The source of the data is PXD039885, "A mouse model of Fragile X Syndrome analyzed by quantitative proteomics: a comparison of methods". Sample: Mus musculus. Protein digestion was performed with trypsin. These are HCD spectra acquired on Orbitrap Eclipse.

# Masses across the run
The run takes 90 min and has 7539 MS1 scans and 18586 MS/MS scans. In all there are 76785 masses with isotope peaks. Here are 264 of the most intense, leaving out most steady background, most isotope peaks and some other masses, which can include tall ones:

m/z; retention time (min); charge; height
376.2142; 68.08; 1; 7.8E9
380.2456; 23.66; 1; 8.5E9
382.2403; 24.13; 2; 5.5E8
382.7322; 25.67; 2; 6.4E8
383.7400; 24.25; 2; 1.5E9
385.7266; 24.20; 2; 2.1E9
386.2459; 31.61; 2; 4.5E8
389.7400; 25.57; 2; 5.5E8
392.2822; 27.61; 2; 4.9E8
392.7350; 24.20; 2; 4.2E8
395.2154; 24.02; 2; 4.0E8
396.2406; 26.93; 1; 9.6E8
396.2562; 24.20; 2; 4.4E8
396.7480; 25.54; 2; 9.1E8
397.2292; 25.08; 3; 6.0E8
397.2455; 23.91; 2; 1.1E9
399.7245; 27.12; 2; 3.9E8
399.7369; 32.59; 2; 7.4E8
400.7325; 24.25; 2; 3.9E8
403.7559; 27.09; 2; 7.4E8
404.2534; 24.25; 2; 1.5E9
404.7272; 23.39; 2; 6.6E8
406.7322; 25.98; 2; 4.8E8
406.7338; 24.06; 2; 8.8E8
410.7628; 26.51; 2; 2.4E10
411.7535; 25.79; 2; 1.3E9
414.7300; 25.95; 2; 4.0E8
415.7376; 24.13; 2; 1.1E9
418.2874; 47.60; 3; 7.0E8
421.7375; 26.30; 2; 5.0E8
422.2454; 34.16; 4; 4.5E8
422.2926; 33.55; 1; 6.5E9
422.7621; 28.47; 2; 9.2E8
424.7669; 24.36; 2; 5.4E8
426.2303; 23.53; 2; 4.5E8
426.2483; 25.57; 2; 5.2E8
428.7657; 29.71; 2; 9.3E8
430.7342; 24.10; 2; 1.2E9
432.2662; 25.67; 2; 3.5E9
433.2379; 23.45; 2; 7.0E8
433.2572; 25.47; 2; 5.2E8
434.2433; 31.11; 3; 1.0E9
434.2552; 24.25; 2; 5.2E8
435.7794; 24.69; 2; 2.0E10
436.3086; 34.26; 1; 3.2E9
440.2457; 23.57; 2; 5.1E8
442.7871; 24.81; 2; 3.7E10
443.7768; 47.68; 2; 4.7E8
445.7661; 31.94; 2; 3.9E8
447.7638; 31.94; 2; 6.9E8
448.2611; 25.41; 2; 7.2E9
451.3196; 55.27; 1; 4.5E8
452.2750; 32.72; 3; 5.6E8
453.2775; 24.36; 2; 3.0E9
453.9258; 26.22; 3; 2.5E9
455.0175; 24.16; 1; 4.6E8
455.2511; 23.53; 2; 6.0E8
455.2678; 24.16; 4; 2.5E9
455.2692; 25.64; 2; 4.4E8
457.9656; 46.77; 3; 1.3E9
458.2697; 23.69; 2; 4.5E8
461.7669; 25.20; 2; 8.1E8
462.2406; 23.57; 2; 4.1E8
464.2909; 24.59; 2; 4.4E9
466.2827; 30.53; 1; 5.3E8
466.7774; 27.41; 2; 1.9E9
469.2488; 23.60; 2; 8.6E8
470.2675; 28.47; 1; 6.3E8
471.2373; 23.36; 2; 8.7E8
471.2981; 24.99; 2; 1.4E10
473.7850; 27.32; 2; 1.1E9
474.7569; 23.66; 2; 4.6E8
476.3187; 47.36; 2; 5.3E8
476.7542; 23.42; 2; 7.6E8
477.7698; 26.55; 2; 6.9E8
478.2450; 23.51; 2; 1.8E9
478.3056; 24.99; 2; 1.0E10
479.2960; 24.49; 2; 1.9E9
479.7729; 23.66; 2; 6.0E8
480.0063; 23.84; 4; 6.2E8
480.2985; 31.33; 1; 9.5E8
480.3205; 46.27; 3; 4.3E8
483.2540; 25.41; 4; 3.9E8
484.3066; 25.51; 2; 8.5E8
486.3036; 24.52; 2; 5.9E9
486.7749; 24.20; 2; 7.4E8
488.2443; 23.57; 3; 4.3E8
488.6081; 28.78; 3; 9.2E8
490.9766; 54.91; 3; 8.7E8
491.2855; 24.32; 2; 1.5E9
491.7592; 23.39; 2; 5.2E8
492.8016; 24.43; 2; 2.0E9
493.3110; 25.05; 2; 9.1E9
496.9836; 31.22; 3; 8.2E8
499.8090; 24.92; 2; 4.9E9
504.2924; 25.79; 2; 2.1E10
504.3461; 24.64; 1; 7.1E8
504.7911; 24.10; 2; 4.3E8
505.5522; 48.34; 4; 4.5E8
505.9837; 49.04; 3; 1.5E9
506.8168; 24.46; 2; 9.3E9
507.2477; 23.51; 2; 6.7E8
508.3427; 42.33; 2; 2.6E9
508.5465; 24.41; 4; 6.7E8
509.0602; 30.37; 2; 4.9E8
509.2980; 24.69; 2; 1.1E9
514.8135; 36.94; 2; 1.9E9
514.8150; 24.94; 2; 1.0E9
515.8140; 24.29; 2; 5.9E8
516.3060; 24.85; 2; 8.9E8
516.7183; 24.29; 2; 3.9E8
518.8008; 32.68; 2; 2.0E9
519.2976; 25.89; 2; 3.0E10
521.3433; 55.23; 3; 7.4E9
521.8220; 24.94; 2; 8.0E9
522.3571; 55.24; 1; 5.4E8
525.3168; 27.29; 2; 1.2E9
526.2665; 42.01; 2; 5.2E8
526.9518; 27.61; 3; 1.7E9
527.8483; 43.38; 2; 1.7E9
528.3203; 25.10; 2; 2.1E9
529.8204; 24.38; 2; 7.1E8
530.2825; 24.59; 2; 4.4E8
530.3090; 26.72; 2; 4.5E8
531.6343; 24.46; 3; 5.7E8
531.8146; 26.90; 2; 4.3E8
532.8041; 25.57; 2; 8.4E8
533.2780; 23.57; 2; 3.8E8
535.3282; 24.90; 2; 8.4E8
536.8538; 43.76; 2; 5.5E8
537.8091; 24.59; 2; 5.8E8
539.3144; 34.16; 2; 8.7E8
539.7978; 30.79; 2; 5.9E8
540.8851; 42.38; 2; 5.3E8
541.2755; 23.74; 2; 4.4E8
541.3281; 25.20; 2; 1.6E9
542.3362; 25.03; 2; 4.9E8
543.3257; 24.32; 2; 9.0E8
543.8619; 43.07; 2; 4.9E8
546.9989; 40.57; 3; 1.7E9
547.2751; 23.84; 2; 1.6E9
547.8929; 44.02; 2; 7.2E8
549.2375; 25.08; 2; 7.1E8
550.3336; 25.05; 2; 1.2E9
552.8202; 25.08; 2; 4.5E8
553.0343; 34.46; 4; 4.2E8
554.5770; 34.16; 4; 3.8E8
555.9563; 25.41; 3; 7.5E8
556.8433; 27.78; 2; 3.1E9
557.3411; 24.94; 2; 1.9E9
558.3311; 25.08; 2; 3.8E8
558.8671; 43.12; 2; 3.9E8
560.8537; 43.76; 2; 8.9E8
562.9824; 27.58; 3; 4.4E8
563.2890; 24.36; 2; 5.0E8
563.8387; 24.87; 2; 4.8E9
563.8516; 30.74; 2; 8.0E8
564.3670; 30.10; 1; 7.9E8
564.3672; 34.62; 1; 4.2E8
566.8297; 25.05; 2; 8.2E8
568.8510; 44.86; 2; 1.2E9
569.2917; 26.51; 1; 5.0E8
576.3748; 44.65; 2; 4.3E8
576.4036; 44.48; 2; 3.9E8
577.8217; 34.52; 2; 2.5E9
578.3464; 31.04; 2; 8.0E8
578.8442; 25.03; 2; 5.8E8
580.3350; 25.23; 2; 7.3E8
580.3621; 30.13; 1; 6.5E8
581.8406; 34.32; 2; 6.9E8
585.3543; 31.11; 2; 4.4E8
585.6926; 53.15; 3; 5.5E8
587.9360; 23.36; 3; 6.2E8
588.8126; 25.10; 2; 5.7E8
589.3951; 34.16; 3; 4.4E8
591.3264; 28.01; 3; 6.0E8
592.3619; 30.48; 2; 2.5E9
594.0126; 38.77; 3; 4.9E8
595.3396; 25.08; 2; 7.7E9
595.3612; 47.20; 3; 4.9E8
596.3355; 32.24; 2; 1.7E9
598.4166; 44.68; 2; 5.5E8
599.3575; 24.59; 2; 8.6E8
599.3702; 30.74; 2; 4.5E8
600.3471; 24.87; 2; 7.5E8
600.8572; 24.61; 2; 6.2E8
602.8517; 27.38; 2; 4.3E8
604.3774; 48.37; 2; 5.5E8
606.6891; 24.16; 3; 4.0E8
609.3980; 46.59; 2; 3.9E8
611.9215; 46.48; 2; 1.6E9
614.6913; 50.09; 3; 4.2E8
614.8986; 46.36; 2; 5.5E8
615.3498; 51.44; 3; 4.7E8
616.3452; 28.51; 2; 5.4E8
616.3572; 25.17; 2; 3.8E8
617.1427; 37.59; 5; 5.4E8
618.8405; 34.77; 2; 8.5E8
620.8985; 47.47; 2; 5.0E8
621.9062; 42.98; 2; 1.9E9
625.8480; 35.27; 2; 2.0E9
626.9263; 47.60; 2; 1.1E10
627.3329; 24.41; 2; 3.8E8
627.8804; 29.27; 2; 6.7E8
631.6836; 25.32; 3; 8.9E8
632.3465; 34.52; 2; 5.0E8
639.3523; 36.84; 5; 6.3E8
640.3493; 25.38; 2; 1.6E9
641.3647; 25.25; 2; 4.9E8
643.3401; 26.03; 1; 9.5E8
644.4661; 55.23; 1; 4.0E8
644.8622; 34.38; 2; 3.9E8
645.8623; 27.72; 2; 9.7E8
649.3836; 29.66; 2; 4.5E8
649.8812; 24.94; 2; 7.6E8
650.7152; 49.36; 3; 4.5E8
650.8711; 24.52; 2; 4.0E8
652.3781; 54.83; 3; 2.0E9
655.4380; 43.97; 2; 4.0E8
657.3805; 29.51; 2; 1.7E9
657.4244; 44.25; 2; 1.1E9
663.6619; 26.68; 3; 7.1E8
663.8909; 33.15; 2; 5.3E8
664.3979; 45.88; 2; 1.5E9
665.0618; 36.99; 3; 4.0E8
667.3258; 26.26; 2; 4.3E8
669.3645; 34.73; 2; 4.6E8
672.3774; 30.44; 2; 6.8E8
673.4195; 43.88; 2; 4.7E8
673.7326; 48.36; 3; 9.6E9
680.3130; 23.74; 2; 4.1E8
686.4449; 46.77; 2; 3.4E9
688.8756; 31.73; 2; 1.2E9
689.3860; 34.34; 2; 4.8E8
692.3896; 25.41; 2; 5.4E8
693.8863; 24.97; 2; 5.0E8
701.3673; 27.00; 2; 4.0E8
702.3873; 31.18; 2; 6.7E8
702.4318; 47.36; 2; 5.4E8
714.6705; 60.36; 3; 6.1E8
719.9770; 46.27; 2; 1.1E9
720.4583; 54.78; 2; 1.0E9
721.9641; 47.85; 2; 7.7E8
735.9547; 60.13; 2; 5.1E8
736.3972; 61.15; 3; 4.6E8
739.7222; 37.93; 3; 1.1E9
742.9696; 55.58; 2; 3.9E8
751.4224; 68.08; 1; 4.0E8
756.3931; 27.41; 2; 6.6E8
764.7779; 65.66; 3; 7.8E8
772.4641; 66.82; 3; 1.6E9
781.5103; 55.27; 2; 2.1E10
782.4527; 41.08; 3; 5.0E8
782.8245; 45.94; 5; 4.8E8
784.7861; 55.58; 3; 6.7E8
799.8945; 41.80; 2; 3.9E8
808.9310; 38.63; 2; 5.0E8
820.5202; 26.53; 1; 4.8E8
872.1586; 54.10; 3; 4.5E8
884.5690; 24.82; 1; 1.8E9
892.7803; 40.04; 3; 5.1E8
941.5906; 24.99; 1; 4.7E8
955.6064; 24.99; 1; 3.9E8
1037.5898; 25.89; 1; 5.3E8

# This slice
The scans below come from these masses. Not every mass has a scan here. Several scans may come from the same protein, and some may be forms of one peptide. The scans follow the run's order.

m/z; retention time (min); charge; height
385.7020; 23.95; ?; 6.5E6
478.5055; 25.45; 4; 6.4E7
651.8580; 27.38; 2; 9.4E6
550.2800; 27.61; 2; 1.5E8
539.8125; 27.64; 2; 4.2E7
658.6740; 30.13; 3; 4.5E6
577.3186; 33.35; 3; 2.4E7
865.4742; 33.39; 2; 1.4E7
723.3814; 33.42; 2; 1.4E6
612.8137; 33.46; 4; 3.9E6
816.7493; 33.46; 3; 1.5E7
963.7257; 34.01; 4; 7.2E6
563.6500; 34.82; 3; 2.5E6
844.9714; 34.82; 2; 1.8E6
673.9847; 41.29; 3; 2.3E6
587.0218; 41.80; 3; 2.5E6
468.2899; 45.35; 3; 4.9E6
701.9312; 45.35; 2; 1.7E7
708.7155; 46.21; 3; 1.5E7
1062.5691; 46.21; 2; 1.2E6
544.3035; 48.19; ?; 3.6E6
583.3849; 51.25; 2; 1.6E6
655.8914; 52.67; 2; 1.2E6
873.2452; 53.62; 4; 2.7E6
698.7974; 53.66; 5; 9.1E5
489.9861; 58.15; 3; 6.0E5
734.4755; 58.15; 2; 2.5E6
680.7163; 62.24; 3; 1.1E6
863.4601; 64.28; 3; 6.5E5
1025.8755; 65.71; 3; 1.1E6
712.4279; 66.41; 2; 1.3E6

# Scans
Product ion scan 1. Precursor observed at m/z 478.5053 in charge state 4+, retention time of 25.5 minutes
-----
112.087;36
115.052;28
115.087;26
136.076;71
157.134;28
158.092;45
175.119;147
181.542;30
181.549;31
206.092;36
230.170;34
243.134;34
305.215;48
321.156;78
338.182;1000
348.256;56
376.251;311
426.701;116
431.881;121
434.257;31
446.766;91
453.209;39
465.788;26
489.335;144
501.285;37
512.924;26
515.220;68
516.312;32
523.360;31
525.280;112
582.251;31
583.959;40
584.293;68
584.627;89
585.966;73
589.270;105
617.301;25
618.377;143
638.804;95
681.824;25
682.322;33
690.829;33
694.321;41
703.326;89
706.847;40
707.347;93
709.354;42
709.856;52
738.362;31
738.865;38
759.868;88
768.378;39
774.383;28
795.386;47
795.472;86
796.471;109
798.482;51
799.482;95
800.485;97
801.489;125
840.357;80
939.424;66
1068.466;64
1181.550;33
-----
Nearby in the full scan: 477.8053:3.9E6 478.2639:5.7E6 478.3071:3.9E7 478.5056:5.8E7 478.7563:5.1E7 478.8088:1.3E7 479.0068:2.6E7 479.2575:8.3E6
What each peak is: y1 +R (175.119), y2 +Y (338.182), y3 +D (453.209), y4 +E (582.251), y6++ +NR (426.701), y10+++ (431.881), y12++ +IE (768.378), b1 +(tmtpro)-A (376.251), b2 +I (489.335), b3 +E (618.377), b6++ +VGR (465.788), b11+++ (525.280), y1-NH3 (158.092), y2-NH3 (321.156), y9-NH3++ (589.270), y10-NH3++ (638.804), y11-NH3++ (703.326), y12-NH3++ (759.868), a1 (348.256), internal-IE (243.134), internal-NRED (515.220), imm(R-NH3) (112.087), imm(Y) (136.076), cleaved tag (305.215)
Potential peptides:
1. (tmtpro)-AIEVGRENREDYR	very high, 99%
From: Stress-induced-phosphoprotein 1 (Stip1, Q60864)

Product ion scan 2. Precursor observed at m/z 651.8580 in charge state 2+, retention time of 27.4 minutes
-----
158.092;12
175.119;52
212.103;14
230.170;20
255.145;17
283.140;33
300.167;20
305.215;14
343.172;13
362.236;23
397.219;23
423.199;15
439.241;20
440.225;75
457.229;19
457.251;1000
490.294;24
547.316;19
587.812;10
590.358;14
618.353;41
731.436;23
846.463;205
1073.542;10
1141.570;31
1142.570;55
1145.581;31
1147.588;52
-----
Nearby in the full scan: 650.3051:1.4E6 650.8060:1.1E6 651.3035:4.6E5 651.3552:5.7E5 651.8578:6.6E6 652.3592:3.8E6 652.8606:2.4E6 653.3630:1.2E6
What each peak is: y1 +R (175.119), y5 (457.251), b1 +(tmtpro)-G (362.236), b2 +Q (490.294), b3 +G (547.316), b4 +A (618.353), b5 +L (731.436), b6 +D (846.463), y1-NH3 (158.092), y4-NH3 (343.172), y5-NH3 (440.225), a4 (590.358), internal-PGG (212.103), internal-PGGA (283.140), cleaved tag (305.215)
Potential peptides:
1. (tmtpro)-GQGALDPGGAR	very high, 99%
From: Chromobox protein homolog 8 (Cbx8, Q9QXV1)

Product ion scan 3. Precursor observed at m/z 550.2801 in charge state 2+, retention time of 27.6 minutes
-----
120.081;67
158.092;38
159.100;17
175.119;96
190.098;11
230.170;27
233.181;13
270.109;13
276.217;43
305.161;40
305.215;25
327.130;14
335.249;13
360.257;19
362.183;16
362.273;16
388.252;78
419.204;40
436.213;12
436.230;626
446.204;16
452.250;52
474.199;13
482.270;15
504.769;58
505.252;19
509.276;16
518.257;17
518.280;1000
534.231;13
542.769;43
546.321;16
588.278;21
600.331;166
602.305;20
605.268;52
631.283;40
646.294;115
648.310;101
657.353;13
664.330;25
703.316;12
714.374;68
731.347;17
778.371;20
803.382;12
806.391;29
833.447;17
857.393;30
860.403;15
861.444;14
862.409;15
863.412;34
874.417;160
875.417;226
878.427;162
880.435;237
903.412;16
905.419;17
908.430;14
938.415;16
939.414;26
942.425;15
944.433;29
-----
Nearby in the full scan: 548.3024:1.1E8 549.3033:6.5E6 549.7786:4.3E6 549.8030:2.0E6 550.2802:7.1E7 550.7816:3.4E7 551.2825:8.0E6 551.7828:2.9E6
What each peak is: y1 +R (175.119), y4 +GGF (436.230), y6 +PD (648.310), b1 +(tmtpro)-M(ox) (452.250), b3 +PD (664.330), b5 +GG (778.371), y1-NH3 (158.092), y2-NH3 (305.161), y3-NH3 (362.183), y4-NH3 (419.204), y5-NH3 (534.231), y6-NH3 (631.283), b3-CH4SO (600.331), b4-CH4SO (657.353), b5-CH4SO (714.374), b6-CH4SO (861.444), parent-CH4SO++ (518.280), internal-PDG (270.109), internal-PDGG (327.130), internal-PDGGF (474.199), imm(F) (120.081), cleaved tag (305.215)
Potential peptides:
1. (tmtpro)-M(ox)PDGGFR	high, 95%
From: Calcium-transporting ATPase (Atp2b3, Q0VF55)

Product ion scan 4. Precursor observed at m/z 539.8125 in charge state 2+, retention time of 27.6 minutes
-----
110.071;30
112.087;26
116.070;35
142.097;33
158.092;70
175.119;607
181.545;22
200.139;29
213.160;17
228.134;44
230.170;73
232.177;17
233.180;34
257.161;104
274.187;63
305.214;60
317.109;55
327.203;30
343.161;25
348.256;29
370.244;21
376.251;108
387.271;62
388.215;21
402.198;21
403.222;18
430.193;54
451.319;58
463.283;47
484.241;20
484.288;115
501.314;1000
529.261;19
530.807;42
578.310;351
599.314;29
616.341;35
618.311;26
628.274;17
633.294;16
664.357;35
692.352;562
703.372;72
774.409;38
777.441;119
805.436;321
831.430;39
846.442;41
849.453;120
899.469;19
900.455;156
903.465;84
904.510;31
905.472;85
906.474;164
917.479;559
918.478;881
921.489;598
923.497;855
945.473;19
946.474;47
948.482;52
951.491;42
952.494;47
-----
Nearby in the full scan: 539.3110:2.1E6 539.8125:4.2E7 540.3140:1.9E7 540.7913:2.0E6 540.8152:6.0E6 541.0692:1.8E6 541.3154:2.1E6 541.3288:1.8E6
What each peak is: y1 +R (175.119), y2 +V (274.187), y3 +L (387.271), y4 +N (501.314), y5 +D (616.341), y6 +S (703.372), b1 +(tmtpro)-A (376.251), b2 +S (463.283), b3 +D (578.310), b4 +N (692.352), b5 +L (805.436), b6 +V (904.510), y1-NH3 (158.092), y2-NH3 (257.161), y3-NH3 (370.244), y4-NH3 (484.288), y5-NH3 (599.314), a1 (348.256), a4 (664.357), a5 (777.441), parent-H2O++ (530.807), internal-NL-CO (200.139), internal-LV (213.160), internal-NL (228.134), internal-SDN (317.109), internal-NLV (327.203), internal-DNL (343.161), internal-SDNL (430.193), imm(R-NH3) (112.087), cleaved tag (305.214)
Potential peptides:
1. (tmtpro)-ASDNLVR	very high, 99%
From: Talin 2 (Tln2, A0A1L1SQ51)

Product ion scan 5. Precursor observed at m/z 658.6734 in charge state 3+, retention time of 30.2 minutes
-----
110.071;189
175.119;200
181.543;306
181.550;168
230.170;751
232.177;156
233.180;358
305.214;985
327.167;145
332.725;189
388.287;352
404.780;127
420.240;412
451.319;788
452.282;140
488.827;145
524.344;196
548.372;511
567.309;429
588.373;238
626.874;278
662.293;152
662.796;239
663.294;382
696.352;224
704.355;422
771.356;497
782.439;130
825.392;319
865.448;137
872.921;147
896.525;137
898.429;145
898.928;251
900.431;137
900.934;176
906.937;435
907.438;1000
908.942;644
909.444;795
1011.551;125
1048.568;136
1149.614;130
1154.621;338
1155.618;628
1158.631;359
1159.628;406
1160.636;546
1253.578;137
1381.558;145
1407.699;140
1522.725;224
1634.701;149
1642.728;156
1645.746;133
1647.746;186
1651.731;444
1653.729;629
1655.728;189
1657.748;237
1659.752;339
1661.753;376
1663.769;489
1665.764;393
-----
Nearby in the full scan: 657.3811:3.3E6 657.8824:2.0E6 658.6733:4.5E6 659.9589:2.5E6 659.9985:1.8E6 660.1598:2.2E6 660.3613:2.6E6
What each peak is: none made
Potential peptides: no confident match

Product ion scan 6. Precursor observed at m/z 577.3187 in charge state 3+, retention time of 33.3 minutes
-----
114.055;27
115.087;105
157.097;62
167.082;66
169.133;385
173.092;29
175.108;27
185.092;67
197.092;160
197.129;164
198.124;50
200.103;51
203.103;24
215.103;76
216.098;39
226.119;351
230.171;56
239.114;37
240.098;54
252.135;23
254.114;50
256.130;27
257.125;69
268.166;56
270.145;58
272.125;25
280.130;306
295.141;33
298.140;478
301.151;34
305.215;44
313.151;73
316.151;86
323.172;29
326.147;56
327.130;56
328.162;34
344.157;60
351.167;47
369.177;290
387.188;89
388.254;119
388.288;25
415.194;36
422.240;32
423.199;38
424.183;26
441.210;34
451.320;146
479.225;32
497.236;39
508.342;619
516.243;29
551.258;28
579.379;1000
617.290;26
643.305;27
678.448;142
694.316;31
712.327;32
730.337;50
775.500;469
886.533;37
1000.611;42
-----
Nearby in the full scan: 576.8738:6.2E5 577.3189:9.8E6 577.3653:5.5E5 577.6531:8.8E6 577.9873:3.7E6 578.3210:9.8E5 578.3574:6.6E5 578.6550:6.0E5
What each peak is: y1 +K(tmtpro) (451.320), y2 +G (508.342), y3 +A (579.379), y4 +V (678.448), y5 +P (775.500), y5++ (388.254), y7 +PQ (1000.611), b1 +(ac)-A (114.055), b2 +T (215.103), b3 +T (316.151), b4 +A (387.188), b6 +QQ (643.305), b7 +S (730.337), y6-NH3 (886.533), b2-H2O (197.092), b3-H2O (298.140), b4-H2O (369.177), b5-H2O (497.236), b7-H2O (712.327), internal-SP-CO (157.097), internal-SP-H2O (167.082), internal-PV-CO (169.133), internal-TA (173.092), internal-TT-CO (175.108), internal-SP (185.092), internal-PV (197.129), internal-PQ-CO (198.124), internal-AQ (200.103), internal-TT (203.103), internal-QS (216.098), internal-PQ (226.119), internal-QQ (257.125), internal-PVA (268.166), internal-QSP-H2O (295.141), internal-TAQ (301.151), internal-QSP (313.151), internal-PQP (323.172), internal-QQS-H2O (326.147), internal-AQQ (328.162), internal-QQS (344.157), internal-AQQS (415.194), internal-PQPV (422.240), internal-QQSP (441.210), cleaved tag (305.215)
Potential peptides:
1. (ac)-ATTAQQSPQPVAGK(tmtpro)	very high, 99%
From: THUMP domain-containing protein 1 (Thumpd1, Q99J36)

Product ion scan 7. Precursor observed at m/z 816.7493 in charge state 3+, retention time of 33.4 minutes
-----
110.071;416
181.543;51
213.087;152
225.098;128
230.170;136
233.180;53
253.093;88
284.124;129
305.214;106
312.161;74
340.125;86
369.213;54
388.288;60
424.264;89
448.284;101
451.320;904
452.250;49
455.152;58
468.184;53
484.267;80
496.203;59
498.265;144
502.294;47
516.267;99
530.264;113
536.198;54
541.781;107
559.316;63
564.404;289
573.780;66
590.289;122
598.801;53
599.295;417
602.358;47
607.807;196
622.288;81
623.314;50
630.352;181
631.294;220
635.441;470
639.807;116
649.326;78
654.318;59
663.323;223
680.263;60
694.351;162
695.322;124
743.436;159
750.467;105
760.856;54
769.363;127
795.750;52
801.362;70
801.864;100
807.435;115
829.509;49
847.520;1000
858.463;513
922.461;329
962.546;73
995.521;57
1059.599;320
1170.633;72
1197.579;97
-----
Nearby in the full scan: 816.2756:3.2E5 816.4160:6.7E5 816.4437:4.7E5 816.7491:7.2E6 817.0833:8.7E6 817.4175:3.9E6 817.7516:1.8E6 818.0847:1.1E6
What each peak is: y1 +K(tmtpro) (451.320), y2 +I (564.404), y3 +A (635.441), y4 +D (750.467), y5 +P (847.520), y5++ (424.264), y6 +D (962.546), y7 +P (1059.599), b1 +(tmtpro)-M(ox) (452.250), b3 +NG (623.314), b4 +A (694.351), b5 +L (807.435), b6 +D (922.461), b7++ +H (530.264), b8++ +S (573.780), b9++ +D (631.294), b10++ +Q (695.322), b12++ +PD (801.362), y5-H2O (829.509), y8-NH3 (1170.633), b2-CH4SO (502.294), b3-CH4SO (559.316), b4-CH4SO (630.352), b5-CH4SO (743.436), b6-CH4SO (858.463), b7-CH4SO (995.521), b9-CH4SO (1197.579), b9-H2O++ (622.288), internal-PD (213.087), internal-HS (225.098), internal-DH (253.093), internal-PDA (284.124), internal-DHS (340.125), internal-DHSD (455.152), internal-HSDQ (468.184), internal-PDPDA (496.203), imm(H) (110.071), cleaved tag (305.214), b12++ isotope (801.864)
Potential peptides:
1. (tmtpro)-M(ox)NGALDHSDQPDPDAIK(tmtpro)	very high, 99%
From: CUGBP Elav-like family member 2 (Celf2, Q9Z0H4)

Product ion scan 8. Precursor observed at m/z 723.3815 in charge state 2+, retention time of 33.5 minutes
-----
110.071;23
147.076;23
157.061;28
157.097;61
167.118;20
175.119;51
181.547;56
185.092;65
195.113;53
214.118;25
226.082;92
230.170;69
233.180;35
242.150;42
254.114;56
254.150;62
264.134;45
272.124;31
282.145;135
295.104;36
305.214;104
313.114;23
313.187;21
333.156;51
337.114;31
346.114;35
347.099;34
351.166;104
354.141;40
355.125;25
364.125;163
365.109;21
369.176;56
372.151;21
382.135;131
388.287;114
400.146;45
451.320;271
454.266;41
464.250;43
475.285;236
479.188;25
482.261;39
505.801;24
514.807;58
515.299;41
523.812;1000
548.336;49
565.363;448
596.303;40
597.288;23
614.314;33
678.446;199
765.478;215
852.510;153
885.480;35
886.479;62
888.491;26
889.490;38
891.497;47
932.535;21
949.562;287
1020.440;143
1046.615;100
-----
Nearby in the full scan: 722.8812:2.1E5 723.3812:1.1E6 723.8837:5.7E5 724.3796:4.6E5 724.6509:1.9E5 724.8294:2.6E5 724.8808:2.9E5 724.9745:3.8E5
What each peak is: none made
Potential peptides: not identified

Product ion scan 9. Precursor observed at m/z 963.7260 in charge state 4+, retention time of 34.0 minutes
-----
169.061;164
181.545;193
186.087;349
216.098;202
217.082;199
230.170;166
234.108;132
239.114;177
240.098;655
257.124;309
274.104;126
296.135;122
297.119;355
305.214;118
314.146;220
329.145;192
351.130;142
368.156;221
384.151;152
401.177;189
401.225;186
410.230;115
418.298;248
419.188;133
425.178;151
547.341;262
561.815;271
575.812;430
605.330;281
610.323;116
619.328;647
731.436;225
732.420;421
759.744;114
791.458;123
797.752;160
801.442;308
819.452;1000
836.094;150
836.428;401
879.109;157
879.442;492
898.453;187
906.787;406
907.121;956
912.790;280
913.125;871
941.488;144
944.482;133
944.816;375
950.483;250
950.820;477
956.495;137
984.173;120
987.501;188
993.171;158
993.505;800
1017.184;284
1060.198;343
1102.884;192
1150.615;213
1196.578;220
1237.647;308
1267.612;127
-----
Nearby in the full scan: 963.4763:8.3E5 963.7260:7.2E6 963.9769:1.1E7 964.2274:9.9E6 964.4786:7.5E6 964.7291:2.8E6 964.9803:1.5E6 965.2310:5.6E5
What each peak is: y2 +QS (234.108), y4 +QG (419.188), b1 +(tmtpro)-L (418.298), b2 +E (547.341), b4 +GQ (732.420), b5 +S (819.452), b8 +PPH (1150.615), b8++ (575.812), b9 +S (1237.647), b9++ (619.328), b17+++ (797.752), b18+++ +D (836.094), b19+++ +E (879.109), b20+++ +T (912.790), b21+++ +I (950.483), b22+++ +Q (993.171), y2-H2O (216.098), y2-NH3 (217.082), y3-NH3 (274.104), y4-H2O (401.177), b5-H2O (801.442), b9-H2O++ (610.323), a5 (791.458), internal-QQG (314.146), internal-QAE (329.145), cleaved tag (305.214), b18+++ isotope (836.428), b20+++ isotope (913.125), b21+++ isotope (950.820)
Potential peptides:
1. (tmtpro)-LEGQSPPHSPPK(tmtpro)GPEEDDETIQAEQQQGQS	high, 90%
From: Evolutionarily conserved signaling intermediate in Toll pathway, mitochondrial (Ecsit, Q9QZH6)

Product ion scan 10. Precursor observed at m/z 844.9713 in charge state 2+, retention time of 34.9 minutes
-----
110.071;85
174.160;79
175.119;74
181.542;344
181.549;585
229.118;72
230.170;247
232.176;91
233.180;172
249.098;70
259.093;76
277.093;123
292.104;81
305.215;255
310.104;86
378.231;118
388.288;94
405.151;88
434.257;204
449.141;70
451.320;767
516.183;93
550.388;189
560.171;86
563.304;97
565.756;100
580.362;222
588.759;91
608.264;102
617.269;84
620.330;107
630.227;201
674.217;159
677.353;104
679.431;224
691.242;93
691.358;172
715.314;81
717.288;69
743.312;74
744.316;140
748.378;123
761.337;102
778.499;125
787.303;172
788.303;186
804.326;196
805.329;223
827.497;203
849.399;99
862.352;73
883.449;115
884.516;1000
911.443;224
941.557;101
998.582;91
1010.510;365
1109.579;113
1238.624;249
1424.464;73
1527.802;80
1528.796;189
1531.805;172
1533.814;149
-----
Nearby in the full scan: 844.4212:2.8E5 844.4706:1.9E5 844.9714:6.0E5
What each peak is: y1 +K(tmtpro) (451.320), y2 +E (580.362), y3 +V (679.431), y4 +V (778.499), y5 +Y (941.557), y6 +G (998.582), b1 +(tmtpro)-E (434.257), b2 +E (563.304), b3 +Q (691.358), b4 +G (748.378), b5 +Y (911.443), b6 +V (1010.510), b7 +V (1109.579), b8 +E (1238.624), a5 (883.449), cleaved tag (305.215)
Potential peptides:
1. (tmtpro)-EEQGYVVEK(tmtpro)	very high, 99%
From: GRIP and coiled-coil domain-containing protein 2 (Gcc2, Q8CHG3)

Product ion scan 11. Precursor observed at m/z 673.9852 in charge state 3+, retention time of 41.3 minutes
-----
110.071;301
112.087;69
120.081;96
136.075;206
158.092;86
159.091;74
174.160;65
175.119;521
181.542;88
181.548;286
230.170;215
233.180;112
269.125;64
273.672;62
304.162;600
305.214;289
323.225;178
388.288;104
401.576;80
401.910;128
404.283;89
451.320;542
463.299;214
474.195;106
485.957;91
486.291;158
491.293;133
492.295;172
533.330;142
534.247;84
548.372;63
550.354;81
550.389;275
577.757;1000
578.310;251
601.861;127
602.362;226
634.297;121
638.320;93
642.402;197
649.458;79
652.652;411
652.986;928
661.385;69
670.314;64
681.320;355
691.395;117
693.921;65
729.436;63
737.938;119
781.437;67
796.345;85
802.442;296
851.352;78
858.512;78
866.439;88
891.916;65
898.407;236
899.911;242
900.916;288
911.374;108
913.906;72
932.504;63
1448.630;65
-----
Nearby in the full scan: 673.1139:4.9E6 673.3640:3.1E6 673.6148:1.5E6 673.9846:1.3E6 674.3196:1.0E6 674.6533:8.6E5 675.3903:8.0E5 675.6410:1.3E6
What each peak is: y1 +R (175.119), y2 +E (304.162), y4 +TE (534.247), y5 +F (681.320), y6 +D (796.345), y7 +D (911.374), y9++ +SR (577.757), b1 +(tmtpro)-W (491.293), b4 +M(ox)ID (866.439), b8++ (670.314), y1-NH3 (158.092), b4-CH4SO (802.442), a1 (463.299), parent-CH4SO+++ (652.652), internal-DSRD (474.195), imm(R-NH3) (112.087), imm(F) (120.081), imm(W) (159.091), cleaved tag (305.214), parent-CH4SO+++ isotope (652.986)
Potential peptides:
1. (tmtpro)-WM(ox)IDSRDDFTEER	very high, 99%
From: Succinate dehydrogenase [ubiquinone] iron-sulfur subunit, mitochondrial (Sdhb, Q9CQA3)

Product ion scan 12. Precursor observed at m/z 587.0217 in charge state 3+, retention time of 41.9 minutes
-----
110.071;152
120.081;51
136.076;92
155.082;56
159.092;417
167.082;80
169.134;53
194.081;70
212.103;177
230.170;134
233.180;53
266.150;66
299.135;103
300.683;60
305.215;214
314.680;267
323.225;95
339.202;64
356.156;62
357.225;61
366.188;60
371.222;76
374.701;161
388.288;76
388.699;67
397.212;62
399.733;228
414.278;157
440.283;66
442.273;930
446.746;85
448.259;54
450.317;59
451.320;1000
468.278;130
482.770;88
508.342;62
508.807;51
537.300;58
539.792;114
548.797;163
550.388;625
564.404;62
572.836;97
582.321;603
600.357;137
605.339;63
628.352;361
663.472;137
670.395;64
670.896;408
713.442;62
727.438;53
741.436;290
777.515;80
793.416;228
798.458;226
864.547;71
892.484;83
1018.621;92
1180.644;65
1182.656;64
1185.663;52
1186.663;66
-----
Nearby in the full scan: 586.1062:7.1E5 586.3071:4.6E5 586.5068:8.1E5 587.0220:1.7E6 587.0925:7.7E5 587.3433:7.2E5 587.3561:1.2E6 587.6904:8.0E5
What each peak is: y1 +K(tmtpro) (451.320), y2 +V (550.388), y3 +L (663.472), y4 +N (777.515), y5 +S (864.547), y7 +GP (1018.621), b1 +(tmtpro)-H (442.273), b2 +W (628.352), b2++ (314.680), b3 +L (741.436), b3++ (371.222), b4 +G (798.458), b4++ (399.733), b5++ +P (448.259), b7++ +SN (548.797), b8++ +L (605.339), b6-H2O++ (482.770), b7-H2O++ (539.792), a1 (414.278), a2 (600.357), a3 (713.442), internal-GP (155.082), internal-PSN (299.135), internal-GPSN (356.156), imm(H) (110.071), imm(W) (159.092), cleaved tag (305.215)
Potential peptides:
1. (tmtpro)-HWLGPSNLVK(tmtpro)	very high, 99%
From: Testican-1 (Spock1, Q62288)

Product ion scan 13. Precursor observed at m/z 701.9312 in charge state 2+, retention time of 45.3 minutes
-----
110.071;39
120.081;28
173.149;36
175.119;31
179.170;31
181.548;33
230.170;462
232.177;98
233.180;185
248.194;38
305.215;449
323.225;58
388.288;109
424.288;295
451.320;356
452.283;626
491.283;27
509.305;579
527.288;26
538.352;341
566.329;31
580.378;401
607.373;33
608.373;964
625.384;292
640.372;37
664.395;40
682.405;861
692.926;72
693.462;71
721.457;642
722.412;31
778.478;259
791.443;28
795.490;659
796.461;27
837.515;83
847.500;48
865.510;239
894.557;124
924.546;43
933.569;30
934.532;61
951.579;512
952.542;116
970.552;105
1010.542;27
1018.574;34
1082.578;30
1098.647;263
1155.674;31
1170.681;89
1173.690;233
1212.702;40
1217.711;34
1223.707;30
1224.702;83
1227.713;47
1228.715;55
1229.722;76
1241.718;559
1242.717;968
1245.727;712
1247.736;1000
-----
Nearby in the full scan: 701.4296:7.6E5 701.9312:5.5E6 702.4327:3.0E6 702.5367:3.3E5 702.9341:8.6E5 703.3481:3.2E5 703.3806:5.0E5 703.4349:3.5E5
What each peak is: y1 +K(tmtpro) (451.320), y2 +S (538.352), y3 +S (625.384), y4 +G (682.405), y5 +L (795.490), y6 +V (894.557), y7 +G (951.579), b1 +(tmtpro)-F (452.283), b2 +G (509.305), b3 +V (608.373), b4 +L (721.457), b5 +G (778.478), b6 +S (865.510), b7 +S (952.542), y3-H2O (607.373), y4-H2O (664.395), y7-H2O (933.569), b6-H2O (847.500), b7-H2O (934.532), a1 (424.288), a3 (580.378), a4 (693.462), a6 (837.515), a7 (924.546), parent-H2O++ (692.926), imm(F) (120.081), cleaved tag (305.215)
Potential peptides:
1. (tmtpro)-FGVLGSSK(tmtpro)	very high, 99%
From: 1-acyl-sn-glycerol-3-phosphate acyltransferase gamma (Agpat3, Q9D517)

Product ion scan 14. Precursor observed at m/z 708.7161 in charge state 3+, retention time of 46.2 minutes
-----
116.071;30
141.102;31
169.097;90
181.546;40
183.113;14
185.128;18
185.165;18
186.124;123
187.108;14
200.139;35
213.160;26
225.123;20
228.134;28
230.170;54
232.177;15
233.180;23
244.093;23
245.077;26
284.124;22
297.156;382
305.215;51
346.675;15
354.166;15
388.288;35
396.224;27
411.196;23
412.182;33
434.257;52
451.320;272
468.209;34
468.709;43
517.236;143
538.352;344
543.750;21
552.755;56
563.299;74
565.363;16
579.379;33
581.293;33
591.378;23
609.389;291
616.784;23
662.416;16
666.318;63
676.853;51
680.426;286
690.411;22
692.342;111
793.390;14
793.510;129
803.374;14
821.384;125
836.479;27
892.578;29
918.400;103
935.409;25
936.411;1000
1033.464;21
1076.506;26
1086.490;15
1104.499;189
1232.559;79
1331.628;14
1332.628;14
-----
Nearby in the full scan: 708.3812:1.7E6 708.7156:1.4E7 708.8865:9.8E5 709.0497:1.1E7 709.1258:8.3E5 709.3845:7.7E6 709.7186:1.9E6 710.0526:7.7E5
What each peak is: y1 +K(tmtpro) (451.320), y2 +S (538.352), y3 +A (609.389), y4 +A (680.426), y5 +L (793.510), y6 +V (892.578), b1 +(tmtpro)-E (434.257), b2 +E (563.299), b3 +E (692.342), b4 +E (821.384), b5 +D (936.411), b6 +P (1033.464), b7 +A (1104.499), b8 +Q (1232.559), b9 +V (1331.628), y3-H2O (591.378), y4-H2O (662.416), b4-H2O (803.374), b5-H2O (918.400), b7-H2O (1086.490), a4 (793.390), a7 (1076.506), internal-PA-CO (141.102), internal-PA (169.097), internal-LA (185.128), internal-VL-CO (185.165), internal-QV-CO (200.139), internal-VL (213.160), internal-QV (228.134), internal-ED (245.077), internal-DPA (284.124), internal-PAQ (297.156), internal-PAQV (396.224), internal-DPAQ (412.182), cleaved tag (305.215), b9 isotope (1332.628)
Potential peptides:
1. (tmtpro)-EEEEDPAQVLAASK(tmtpro)	very high, 99%
From: Ubiquitin carboxyl-terminal hydrolase MINDY-2 (Mindy2, Q6PDI6)

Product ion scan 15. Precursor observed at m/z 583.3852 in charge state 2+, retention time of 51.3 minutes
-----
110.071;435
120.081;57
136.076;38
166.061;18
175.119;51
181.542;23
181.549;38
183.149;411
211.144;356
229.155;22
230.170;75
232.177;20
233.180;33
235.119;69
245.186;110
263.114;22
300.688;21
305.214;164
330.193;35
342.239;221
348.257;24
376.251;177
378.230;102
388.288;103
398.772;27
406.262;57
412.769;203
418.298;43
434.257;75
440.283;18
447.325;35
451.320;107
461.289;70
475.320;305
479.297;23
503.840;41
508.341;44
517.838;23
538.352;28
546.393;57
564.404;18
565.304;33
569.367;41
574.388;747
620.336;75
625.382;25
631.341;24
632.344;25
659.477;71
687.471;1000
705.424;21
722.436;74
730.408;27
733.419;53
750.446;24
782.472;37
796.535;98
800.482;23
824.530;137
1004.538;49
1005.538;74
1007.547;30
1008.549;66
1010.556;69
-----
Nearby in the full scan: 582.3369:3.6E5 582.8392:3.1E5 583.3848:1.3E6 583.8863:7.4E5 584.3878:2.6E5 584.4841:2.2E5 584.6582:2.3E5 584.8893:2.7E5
What each peak is: y2 +LL (245.186), y3 +P (342.239), y4 +H (479.297), b1 +(tmtpro)-A (376.251), b2 +V (475.320), b3 +V (574.388), b4 +L (687.471), b5 +H (824.530), b5++ (412.769), b7++ +PL (517.838), y4-H2O (461.289), a1 (348.257), a2 (447.325), a3 (546.393), a4 (659.477), a5 (796.535), internal-PL-CO (183.149), internal-PL (211.144), internal-HP (235.119), imm(H) (110.071), cleaved tag (305.214)
Potential peptides:
1. (tmtpro)-AVVLHPLL	very high, 99%
From: Pleiotropic regulator 1 (Plrg1, Q922V4)

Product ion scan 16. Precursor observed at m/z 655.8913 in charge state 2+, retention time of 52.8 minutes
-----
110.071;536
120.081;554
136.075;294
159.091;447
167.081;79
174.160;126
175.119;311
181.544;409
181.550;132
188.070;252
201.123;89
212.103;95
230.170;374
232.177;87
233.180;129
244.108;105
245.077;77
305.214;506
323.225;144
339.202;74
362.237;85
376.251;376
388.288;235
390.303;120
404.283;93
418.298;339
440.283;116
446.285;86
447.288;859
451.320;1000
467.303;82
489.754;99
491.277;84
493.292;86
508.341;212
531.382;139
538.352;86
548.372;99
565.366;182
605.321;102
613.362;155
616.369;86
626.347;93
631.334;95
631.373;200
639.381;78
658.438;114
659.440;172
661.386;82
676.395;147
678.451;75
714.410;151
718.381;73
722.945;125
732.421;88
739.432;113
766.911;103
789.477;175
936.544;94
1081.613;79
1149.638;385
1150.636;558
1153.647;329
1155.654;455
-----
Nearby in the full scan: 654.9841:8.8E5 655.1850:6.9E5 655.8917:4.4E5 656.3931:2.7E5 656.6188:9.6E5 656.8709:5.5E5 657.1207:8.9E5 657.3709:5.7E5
What each peak is: none made
Potential peptides: no confident match

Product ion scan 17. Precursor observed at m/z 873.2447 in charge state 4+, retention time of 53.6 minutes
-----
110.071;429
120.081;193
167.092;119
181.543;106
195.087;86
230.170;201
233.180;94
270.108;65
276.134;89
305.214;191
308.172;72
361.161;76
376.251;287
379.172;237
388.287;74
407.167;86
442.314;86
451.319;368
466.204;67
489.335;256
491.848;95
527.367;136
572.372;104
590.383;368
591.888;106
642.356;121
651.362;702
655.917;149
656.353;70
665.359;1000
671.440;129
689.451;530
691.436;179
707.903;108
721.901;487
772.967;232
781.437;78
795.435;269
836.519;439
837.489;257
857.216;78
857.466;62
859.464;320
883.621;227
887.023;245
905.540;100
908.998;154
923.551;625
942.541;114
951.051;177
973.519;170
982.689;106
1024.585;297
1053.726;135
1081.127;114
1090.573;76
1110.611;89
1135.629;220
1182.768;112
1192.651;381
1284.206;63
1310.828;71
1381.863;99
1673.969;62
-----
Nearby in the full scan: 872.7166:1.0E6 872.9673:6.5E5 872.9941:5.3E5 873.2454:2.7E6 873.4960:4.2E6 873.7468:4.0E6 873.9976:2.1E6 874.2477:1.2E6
What each peak is: y1 +K(tmtpro) (451.319), y2 +K(tmtpro) (883.621), y2++ (442.314), y3 +V (982.689), y3++ (491.848), y4 +A (1053.726), y4++ (527.367), y5 +E (1182.768), y5++ (591.888), y6 +Q (1310.828), y6++ (655.917), y7 +A (1381.863), y7++ (691.436), y8++ +Y (772.967), y9 +E (1673.969), y9++ (837.489), y10++ +V (887.023), y11++ +Q (951.051), y12++ +F (1024.585), y13++ +L (1081.127), y17++ (1284.206), b1 +(tmtpro)-A (376.251), b2 +I (489.335), b3 +T (590.383), b4 +V (689.451), b5 +F (836.519), b6 +S (923.551), b8 +PD (1135.629), b9 +G (1192.651), b10++ +H (665.359), b11++ +L (721.901), b12++ +F (795.435), b13++ +Q (859.464), b14++ +V (908.998), b15++ +E (973.519), b17++ +YA (1090.573), y11-NH3++ (942.541), b3-H2O (572.372), b4-H2O (671.440), b6-H2O (905.540), b10-H2O++ (656.353), internal-GH-CO (167.092), internal-GH (195.087), internal-PDG (270.108), internal-FQ (276.134), internal-GHL (308.172), internal-PDGH (407.167), imm(H) (110.071), imm(F) (120.081), cleaved tag (305.214)
Potential peptides:
1. (tmtpro)-AITVFSPDGHLFQVEYAQEAVK(tmtpro)K(tmtpro)	very high, 99%
From: Proteasome subunit alpha type-8 (Psma8, Q9CWH6) (or a close relative)

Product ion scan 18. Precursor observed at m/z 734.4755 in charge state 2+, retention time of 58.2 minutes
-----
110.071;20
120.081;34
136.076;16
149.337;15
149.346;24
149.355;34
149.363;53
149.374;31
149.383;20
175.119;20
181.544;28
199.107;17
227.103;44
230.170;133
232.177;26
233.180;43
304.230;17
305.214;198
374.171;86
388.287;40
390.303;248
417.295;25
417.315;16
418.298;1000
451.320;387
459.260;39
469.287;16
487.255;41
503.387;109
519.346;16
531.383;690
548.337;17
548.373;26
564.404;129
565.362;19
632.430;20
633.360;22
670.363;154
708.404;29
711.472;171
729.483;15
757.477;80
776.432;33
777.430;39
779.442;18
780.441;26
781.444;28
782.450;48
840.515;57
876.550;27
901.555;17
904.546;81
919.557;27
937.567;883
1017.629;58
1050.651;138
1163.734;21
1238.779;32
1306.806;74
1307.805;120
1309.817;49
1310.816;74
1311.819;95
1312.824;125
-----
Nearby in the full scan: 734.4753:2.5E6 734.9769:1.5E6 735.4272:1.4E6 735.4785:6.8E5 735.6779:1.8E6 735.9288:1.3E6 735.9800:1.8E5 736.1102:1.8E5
What each peak is: y1 +K(tmtpro) (451.320), y2 +I (564.404), y3 +F (711.472), y4 +E (840.515), y5 +P (937.567), y5++ (469.287), y6 +I (1050.651), b1 +(tmtpro)-L (418.298), b2 +I (531.383), b4 +PE (757.477), b5 +F (904.546), b6 +I (1017.629), y5-H2O (919.557), a1 (390.303), a2 (503.387), a4 (729.483), a5 (876.550), internal-PE-CO (199.107), internal-PE (227.103), internal-PEF (374.171), internal-IPEF (487.255), imm(F) (120.081), cleaved tag (305.214)
Potential peptides:
1. (tmtpro)-LIPEFIK(tmtpro)	very high, 99%
From: Raftlin (Rftn1, Q6A0D4)

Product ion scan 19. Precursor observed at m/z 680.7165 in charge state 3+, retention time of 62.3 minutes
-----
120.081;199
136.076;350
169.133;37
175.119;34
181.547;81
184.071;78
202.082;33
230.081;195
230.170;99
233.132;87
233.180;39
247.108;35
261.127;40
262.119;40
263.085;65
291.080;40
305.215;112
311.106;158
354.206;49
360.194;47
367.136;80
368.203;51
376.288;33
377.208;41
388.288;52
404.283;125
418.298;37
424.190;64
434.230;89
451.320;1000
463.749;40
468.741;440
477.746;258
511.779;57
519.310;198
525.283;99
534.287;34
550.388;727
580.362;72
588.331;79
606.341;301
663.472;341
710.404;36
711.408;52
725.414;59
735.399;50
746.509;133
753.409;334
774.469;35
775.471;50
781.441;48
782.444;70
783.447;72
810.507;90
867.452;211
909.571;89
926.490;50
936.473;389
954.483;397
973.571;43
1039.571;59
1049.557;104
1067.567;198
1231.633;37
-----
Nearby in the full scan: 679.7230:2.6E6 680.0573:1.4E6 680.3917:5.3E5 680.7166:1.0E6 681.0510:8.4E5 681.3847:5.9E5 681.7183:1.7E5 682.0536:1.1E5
What each peak is: y1 +K(tmtpro) (451.320), y2 +V (550.388), y3 +L (663.472), y4 +M(ox) (810.507), y5 +Y (973.571), b1 +(tmtpro)-V (404.283), b2 +D (519.310), b3 +S (606.341), b4 +F (753.409), b5 +N (867.452), b6 +S (954.483), b7 +L (1067.567), y4-CH4SO (746.509), y5-CH4SO (909.571), b3-H2O (588.331), b4-H2O (735.399), b6-H2O (936.473), b7-H2O (1049.557), a1 (376.288), a4 (725.414), a6 (926.490), a7 (1039.571), internal-NS-H2O (184.071), internal-NS (202.082), internal-M(ox)L-CO (233.132), internal-M(ox)L (261.127), internal-FN (262.119), internal-YM(ox) (311.106), internal-M(ox)LV (360.194), internal-LYM(ox) (424.190), imm(F) (120.081), imm(Y) (136.076), cleaved tag (305.215)
Potential peptides:
1. (tmtpro)-VDSFNSLYM(ox)LVK(tmtpro)	very high, 99%
From: Exocyst complex component 1 (Exoc1, Q8R3S6)

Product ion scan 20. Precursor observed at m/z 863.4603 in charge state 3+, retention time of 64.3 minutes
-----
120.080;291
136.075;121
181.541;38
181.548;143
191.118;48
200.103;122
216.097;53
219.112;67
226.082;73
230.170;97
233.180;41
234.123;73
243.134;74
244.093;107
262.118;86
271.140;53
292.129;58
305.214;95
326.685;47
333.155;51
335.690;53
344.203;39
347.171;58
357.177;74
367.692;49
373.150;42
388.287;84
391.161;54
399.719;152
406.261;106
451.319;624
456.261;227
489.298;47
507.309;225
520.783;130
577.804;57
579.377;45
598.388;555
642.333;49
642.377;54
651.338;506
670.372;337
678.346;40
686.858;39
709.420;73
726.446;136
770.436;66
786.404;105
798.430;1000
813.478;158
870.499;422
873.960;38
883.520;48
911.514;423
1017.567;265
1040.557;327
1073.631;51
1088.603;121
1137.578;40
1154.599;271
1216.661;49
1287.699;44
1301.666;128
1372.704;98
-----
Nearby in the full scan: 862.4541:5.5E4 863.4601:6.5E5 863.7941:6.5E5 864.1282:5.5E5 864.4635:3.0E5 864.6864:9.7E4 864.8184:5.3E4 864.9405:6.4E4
What each peak is: y1 +K(tmtpro) (451.319), y2 +F (598.388), y3 +Q (726.446), y4 +S (813.478), y5 +G (870.499), y6 +F (1017.567), y7 +A (1088.603), y8 +Q (1216.661), y9 +A (1287.699), b1 +(tmtpro)-T (406.261), b2 +T (507.309), b3 +Y (670.372), b4 +Q (798.430), b5 +I (911.514), b6 +E (1040.557), b7 +N (1154.599), b8 +F (1301.666), b9 +A (1372.704), y3-NH3 (709.420), b2-H2O (489.298), b7-NH3 (1137.578), a3 (642.377), a4 (770.436), a5 (883.520), internal-FA-CO (191.118), internal-AQ (200.103), internal-SQ (216.097), internal-FA (219.112), internal-EN-H2O (226.082), internal-NF-CO (234.123), internal-IE (243.134), internal-EN (244.093), internal-NF (262.118), internal-AQA (271.140), internal-YQ (292.129), internal-NFA (333.155), internal-FAQ (347.171), internal-IEN (357.177), internal-ENF-H2O (373.150), internal-ENF (391.161), imm(F) (120.080), imm(Y) (136.075), cleaved tag (305.214)
Potential peptides:
1. (tmtpro)-TTYQIENFAQAFGSQFK(tmtpro)	very high, 99%
From: Zinc finger protein 281 (Znf281, Q99LI5)

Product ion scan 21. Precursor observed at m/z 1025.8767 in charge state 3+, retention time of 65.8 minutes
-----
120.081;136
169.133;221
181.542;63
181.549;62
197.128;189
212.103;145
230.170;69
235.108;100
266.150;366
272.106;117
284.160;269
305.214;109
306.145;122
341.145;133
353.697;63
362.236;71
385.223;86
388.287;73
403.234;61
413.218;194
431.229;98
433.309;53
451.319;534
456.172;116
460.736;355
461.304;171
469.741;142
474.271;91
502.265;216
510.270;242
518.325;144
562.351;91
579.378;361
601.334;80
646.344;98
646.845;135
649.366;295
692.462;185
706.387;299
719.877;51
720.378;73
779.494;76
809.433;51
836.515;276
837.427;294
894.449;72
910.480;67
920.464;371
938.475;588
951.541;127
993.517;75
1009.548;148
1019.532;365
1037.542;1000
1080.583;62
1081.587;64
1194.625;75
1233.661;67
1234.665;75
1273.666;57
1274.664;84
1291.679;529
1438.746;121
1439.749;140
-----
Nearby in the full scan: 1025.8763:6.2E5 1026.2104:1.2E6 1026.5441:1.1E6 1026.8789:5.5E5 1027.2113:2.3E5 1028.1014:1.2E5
What each peak is: y1 +K(tmtpro) (451.319), y2 +Q (579.378), y3 +L (692.462), y4 +S (779.494), y5 +G (836.515), y6 +D (951.541), y7 +E (1080.583), y8 +N (1194.625), y9 +P (1291.679), y9++ (646.344), y10 +F (1438.746), y10++ (719.877), b1 +(tmtpro)-G (362.236), b2 +V (461.304), b3 +G (518.325), b4 +M (649.366), b5 +G (706.387), b6 +M (837.427), b7 +T (938.475), b8 +V (1037.542), b10 +PV (1233.661), y2-NH3 (562.351), y9-H2O (1273.666), y9-NH3 (1274.664), b7-H2O (920.464), b8-H2O (1019.532), a2 (433.309), a6 (809.433), a7 (910.480), a8 (1009.548), internal-VP-CO (169.133), internal-VP (197.128), internal-PN (212.103), internal-SF (235.108), internal-PVS-H2O (266.150), internal-PVS (284.160), internal-SFA (306.145), internal-PNE (341.145), internal-PVSF (431.229), internal-PNED (456.172), internal-PVSFA (502.265), internal-PVSFAV (601.334), imm(F) (120.081), cleaved tag (305.214), y9++ isotope (646.845), y10++ isotope (720.378), y7 isotope (1081.587), b10 isotope (1234.665), y10 isotope (1439.749)
Potential peptides:
1. (tmtpro)-GVGMGMTVPVSFAVFPNEDGSLQK(tmtpro)	very high, 99%
From: Heme-binding protein 1 (Hebp1, A0A140T8J4)

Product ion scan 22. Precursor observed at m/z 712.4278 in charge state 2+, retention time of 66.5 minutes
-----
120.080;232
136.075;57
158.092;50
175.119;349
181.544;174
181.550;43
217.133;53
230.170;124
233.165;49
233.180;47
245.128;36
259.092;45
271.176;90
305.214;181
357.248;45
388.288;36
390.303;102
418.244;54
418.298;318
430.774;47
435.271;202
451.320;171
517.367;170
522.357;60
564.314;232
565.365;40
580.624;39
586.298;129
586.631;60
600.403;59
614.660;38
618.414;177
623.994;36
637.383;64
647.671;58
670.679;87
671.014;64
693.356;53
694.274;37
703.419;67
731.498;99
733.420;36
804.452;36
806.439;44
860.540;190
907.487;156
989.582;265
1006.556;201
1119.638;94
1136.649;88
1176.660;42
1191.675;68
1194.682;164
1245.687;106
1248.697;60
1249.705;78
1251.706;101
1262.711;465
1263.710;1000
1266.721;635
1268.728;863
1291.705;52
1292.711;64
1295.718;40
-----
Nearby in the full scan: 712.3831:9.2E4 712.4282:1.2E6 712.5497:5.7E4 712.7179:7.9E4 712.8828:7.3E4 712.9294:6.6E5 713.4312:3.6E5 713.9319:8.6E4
What each peak is: y1 +R (175.119), y3 +FL (435.271), y4 +E (564.314), y5 +E (693.356), y6 +L (806.439), y7 +T (907.487), y8 +V (1006.556), b1 +(tmtpro)-L (418.298), b2 +V (517.367), b3 +T (618.414), b4 +L (731.498), b5 +E (860.540), b6 +E (989.582), b7 +F (1136.649), y1-NH3 (158.092), y2-NH3 (271.176), y3-NH3 (418.244), b3-H2O (600.403), a1 (390.303), parent-H2O++ (703.419), imm(F) (120.080), cleaved tag (305.214)
Potential peptides:
1. (tmtpro)-LVTLEEFLR	very high, 99%
From: Nucleobindin-2 (Nucb2, P81117)

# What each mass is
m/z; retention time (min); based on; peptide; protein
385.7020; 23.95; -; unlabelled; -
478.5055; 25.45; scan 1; (tmtpro)-AIEVGRENREDYR; Stip1
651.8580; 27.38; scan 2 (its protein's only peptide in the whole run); (tmtpro)-GQGALDPGGAR; Cbx8 (rests on one peptide)
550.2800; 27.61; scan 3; (tmtpro)-M(ox)PDGGFR; Atp2b3
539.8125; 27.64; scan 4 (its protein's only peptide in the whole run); (tmtpro)-ASDNLVR; Tln2 (rests on one peptide)
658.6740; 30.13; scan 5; unlabelled; -
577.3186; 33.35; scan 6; (ac)-ATTAQQSPQPVAGK(tmtpro); Thumpd1
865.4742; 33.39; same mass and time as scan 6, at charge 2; (ac)-ATTAQQSPQPVAGK(tmtpro); Thumpd1
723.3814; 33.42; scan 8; unlabelled; -
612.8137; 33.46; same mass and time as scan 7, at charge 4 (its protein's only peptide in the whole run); (tmtpro)-M(ox)NGALDHSDQPDPDAIK(tmtpro); Celf2 (rests on one peptide)
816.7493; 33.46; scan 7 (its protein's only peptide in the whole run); (tmtpro)-M(ox)NGALDHSDQPDPDAIK(tmtpro); Celf2 (rests on one peptide)
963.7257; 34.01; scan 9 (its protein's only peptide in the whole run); (tmtpro)-LEGQSPPHSPPK(tmtpro)GPEEDDETIQAEQQQGQS; Ecsit (rests on one peptide)
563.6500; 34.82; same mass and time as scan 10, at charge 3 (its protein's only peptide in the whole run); (tmtpro)-EEQGYVVEK(tmtpro); Gcc2 (rests on one peptide)
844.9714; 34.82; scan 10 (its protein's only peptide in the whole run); (tmtpro)-EEQGYVVEK(tmtpro); Gcc2 (rests on one peptide)
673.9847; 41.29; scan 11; (tmtpro)-WM(ox)IDSRDDFTEER; Sdhb
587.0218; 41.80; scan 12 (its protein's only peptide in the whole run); (tmtpro)-HWLGPSNLVK(tmtpro); Spock1 (rests on one peptide)
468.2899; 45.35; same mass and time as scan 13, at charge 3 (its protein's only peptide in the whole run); (tmtpro)-FGVLGSSK(tmtpro); Agpat3 (rests on one peptide)
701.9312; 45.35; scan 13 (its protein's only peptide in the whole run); (tmtpro)-FGVLGSSK(tmtpro); Agpat3 (rests on one peptide)
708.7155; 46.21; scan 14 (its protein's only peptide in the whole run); (tmtpro)-EEEEDPAQVLAASK(tmtpro); Mindy2 (rests on one peptide)
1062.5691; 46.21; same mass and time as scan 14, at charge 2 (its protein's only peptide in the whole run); (tmtpro)-EEEEDPAQVLAASK(tmtpro); Mindy2 (rests on one peptide)
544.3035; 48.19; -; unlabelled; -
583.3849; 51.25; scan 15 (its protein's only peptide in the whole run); (tmtpro)-AVVLHPLL; Plrg1 (rests on one peptide)
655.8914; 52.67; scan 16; unlabelled; -
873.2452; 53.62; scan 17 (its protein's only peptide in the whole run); (tmtpro)-AITVFSPDGHLFQVEYAQEAVK(tmtpro)K(tmtpro); Psma8 (or a close relative) (rests on one peptide)
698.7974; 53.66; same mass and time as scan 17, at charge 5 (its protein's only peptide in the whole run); (tmtpro)-AITVFSPDGHLFQVEYAQEAVK(tmtpro)K(tmtpro); Psma8 (or a close relative) (rests on one peptide)
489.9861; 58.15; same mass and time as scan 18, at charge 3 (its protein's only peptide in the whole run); (tmtpro)-LIPEFIK(tmtpro); Rftn1 (rests on one peptide)
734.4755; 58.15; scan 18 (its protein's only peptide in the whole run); (tmtpro)-LIPEFIK(tmtpro); Rftn1 (rests on one peptide)
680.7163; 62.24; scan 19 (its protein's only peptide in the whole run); (tmtpro)-VDSFNSLYM(ox)LVK(tmtpro); Exoc1 (rests on one peptide)
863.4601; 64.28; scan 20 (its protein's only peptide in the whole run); (tmtpro)-TTYQIENFAQAFGSQFK(tmtpro); Znf281 (rests on one peptide)
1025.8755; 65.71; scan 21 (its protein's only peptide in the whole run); (tmtpro)-GVGMGMTVPVSFAVFPNEDGSLQK(tmtpro); Hebp1 (rests on one peptide)
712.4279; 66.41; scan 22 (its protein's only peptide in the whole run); (tmtpro)-LVTLEEFLR; Nucb2 (rests on one peptide)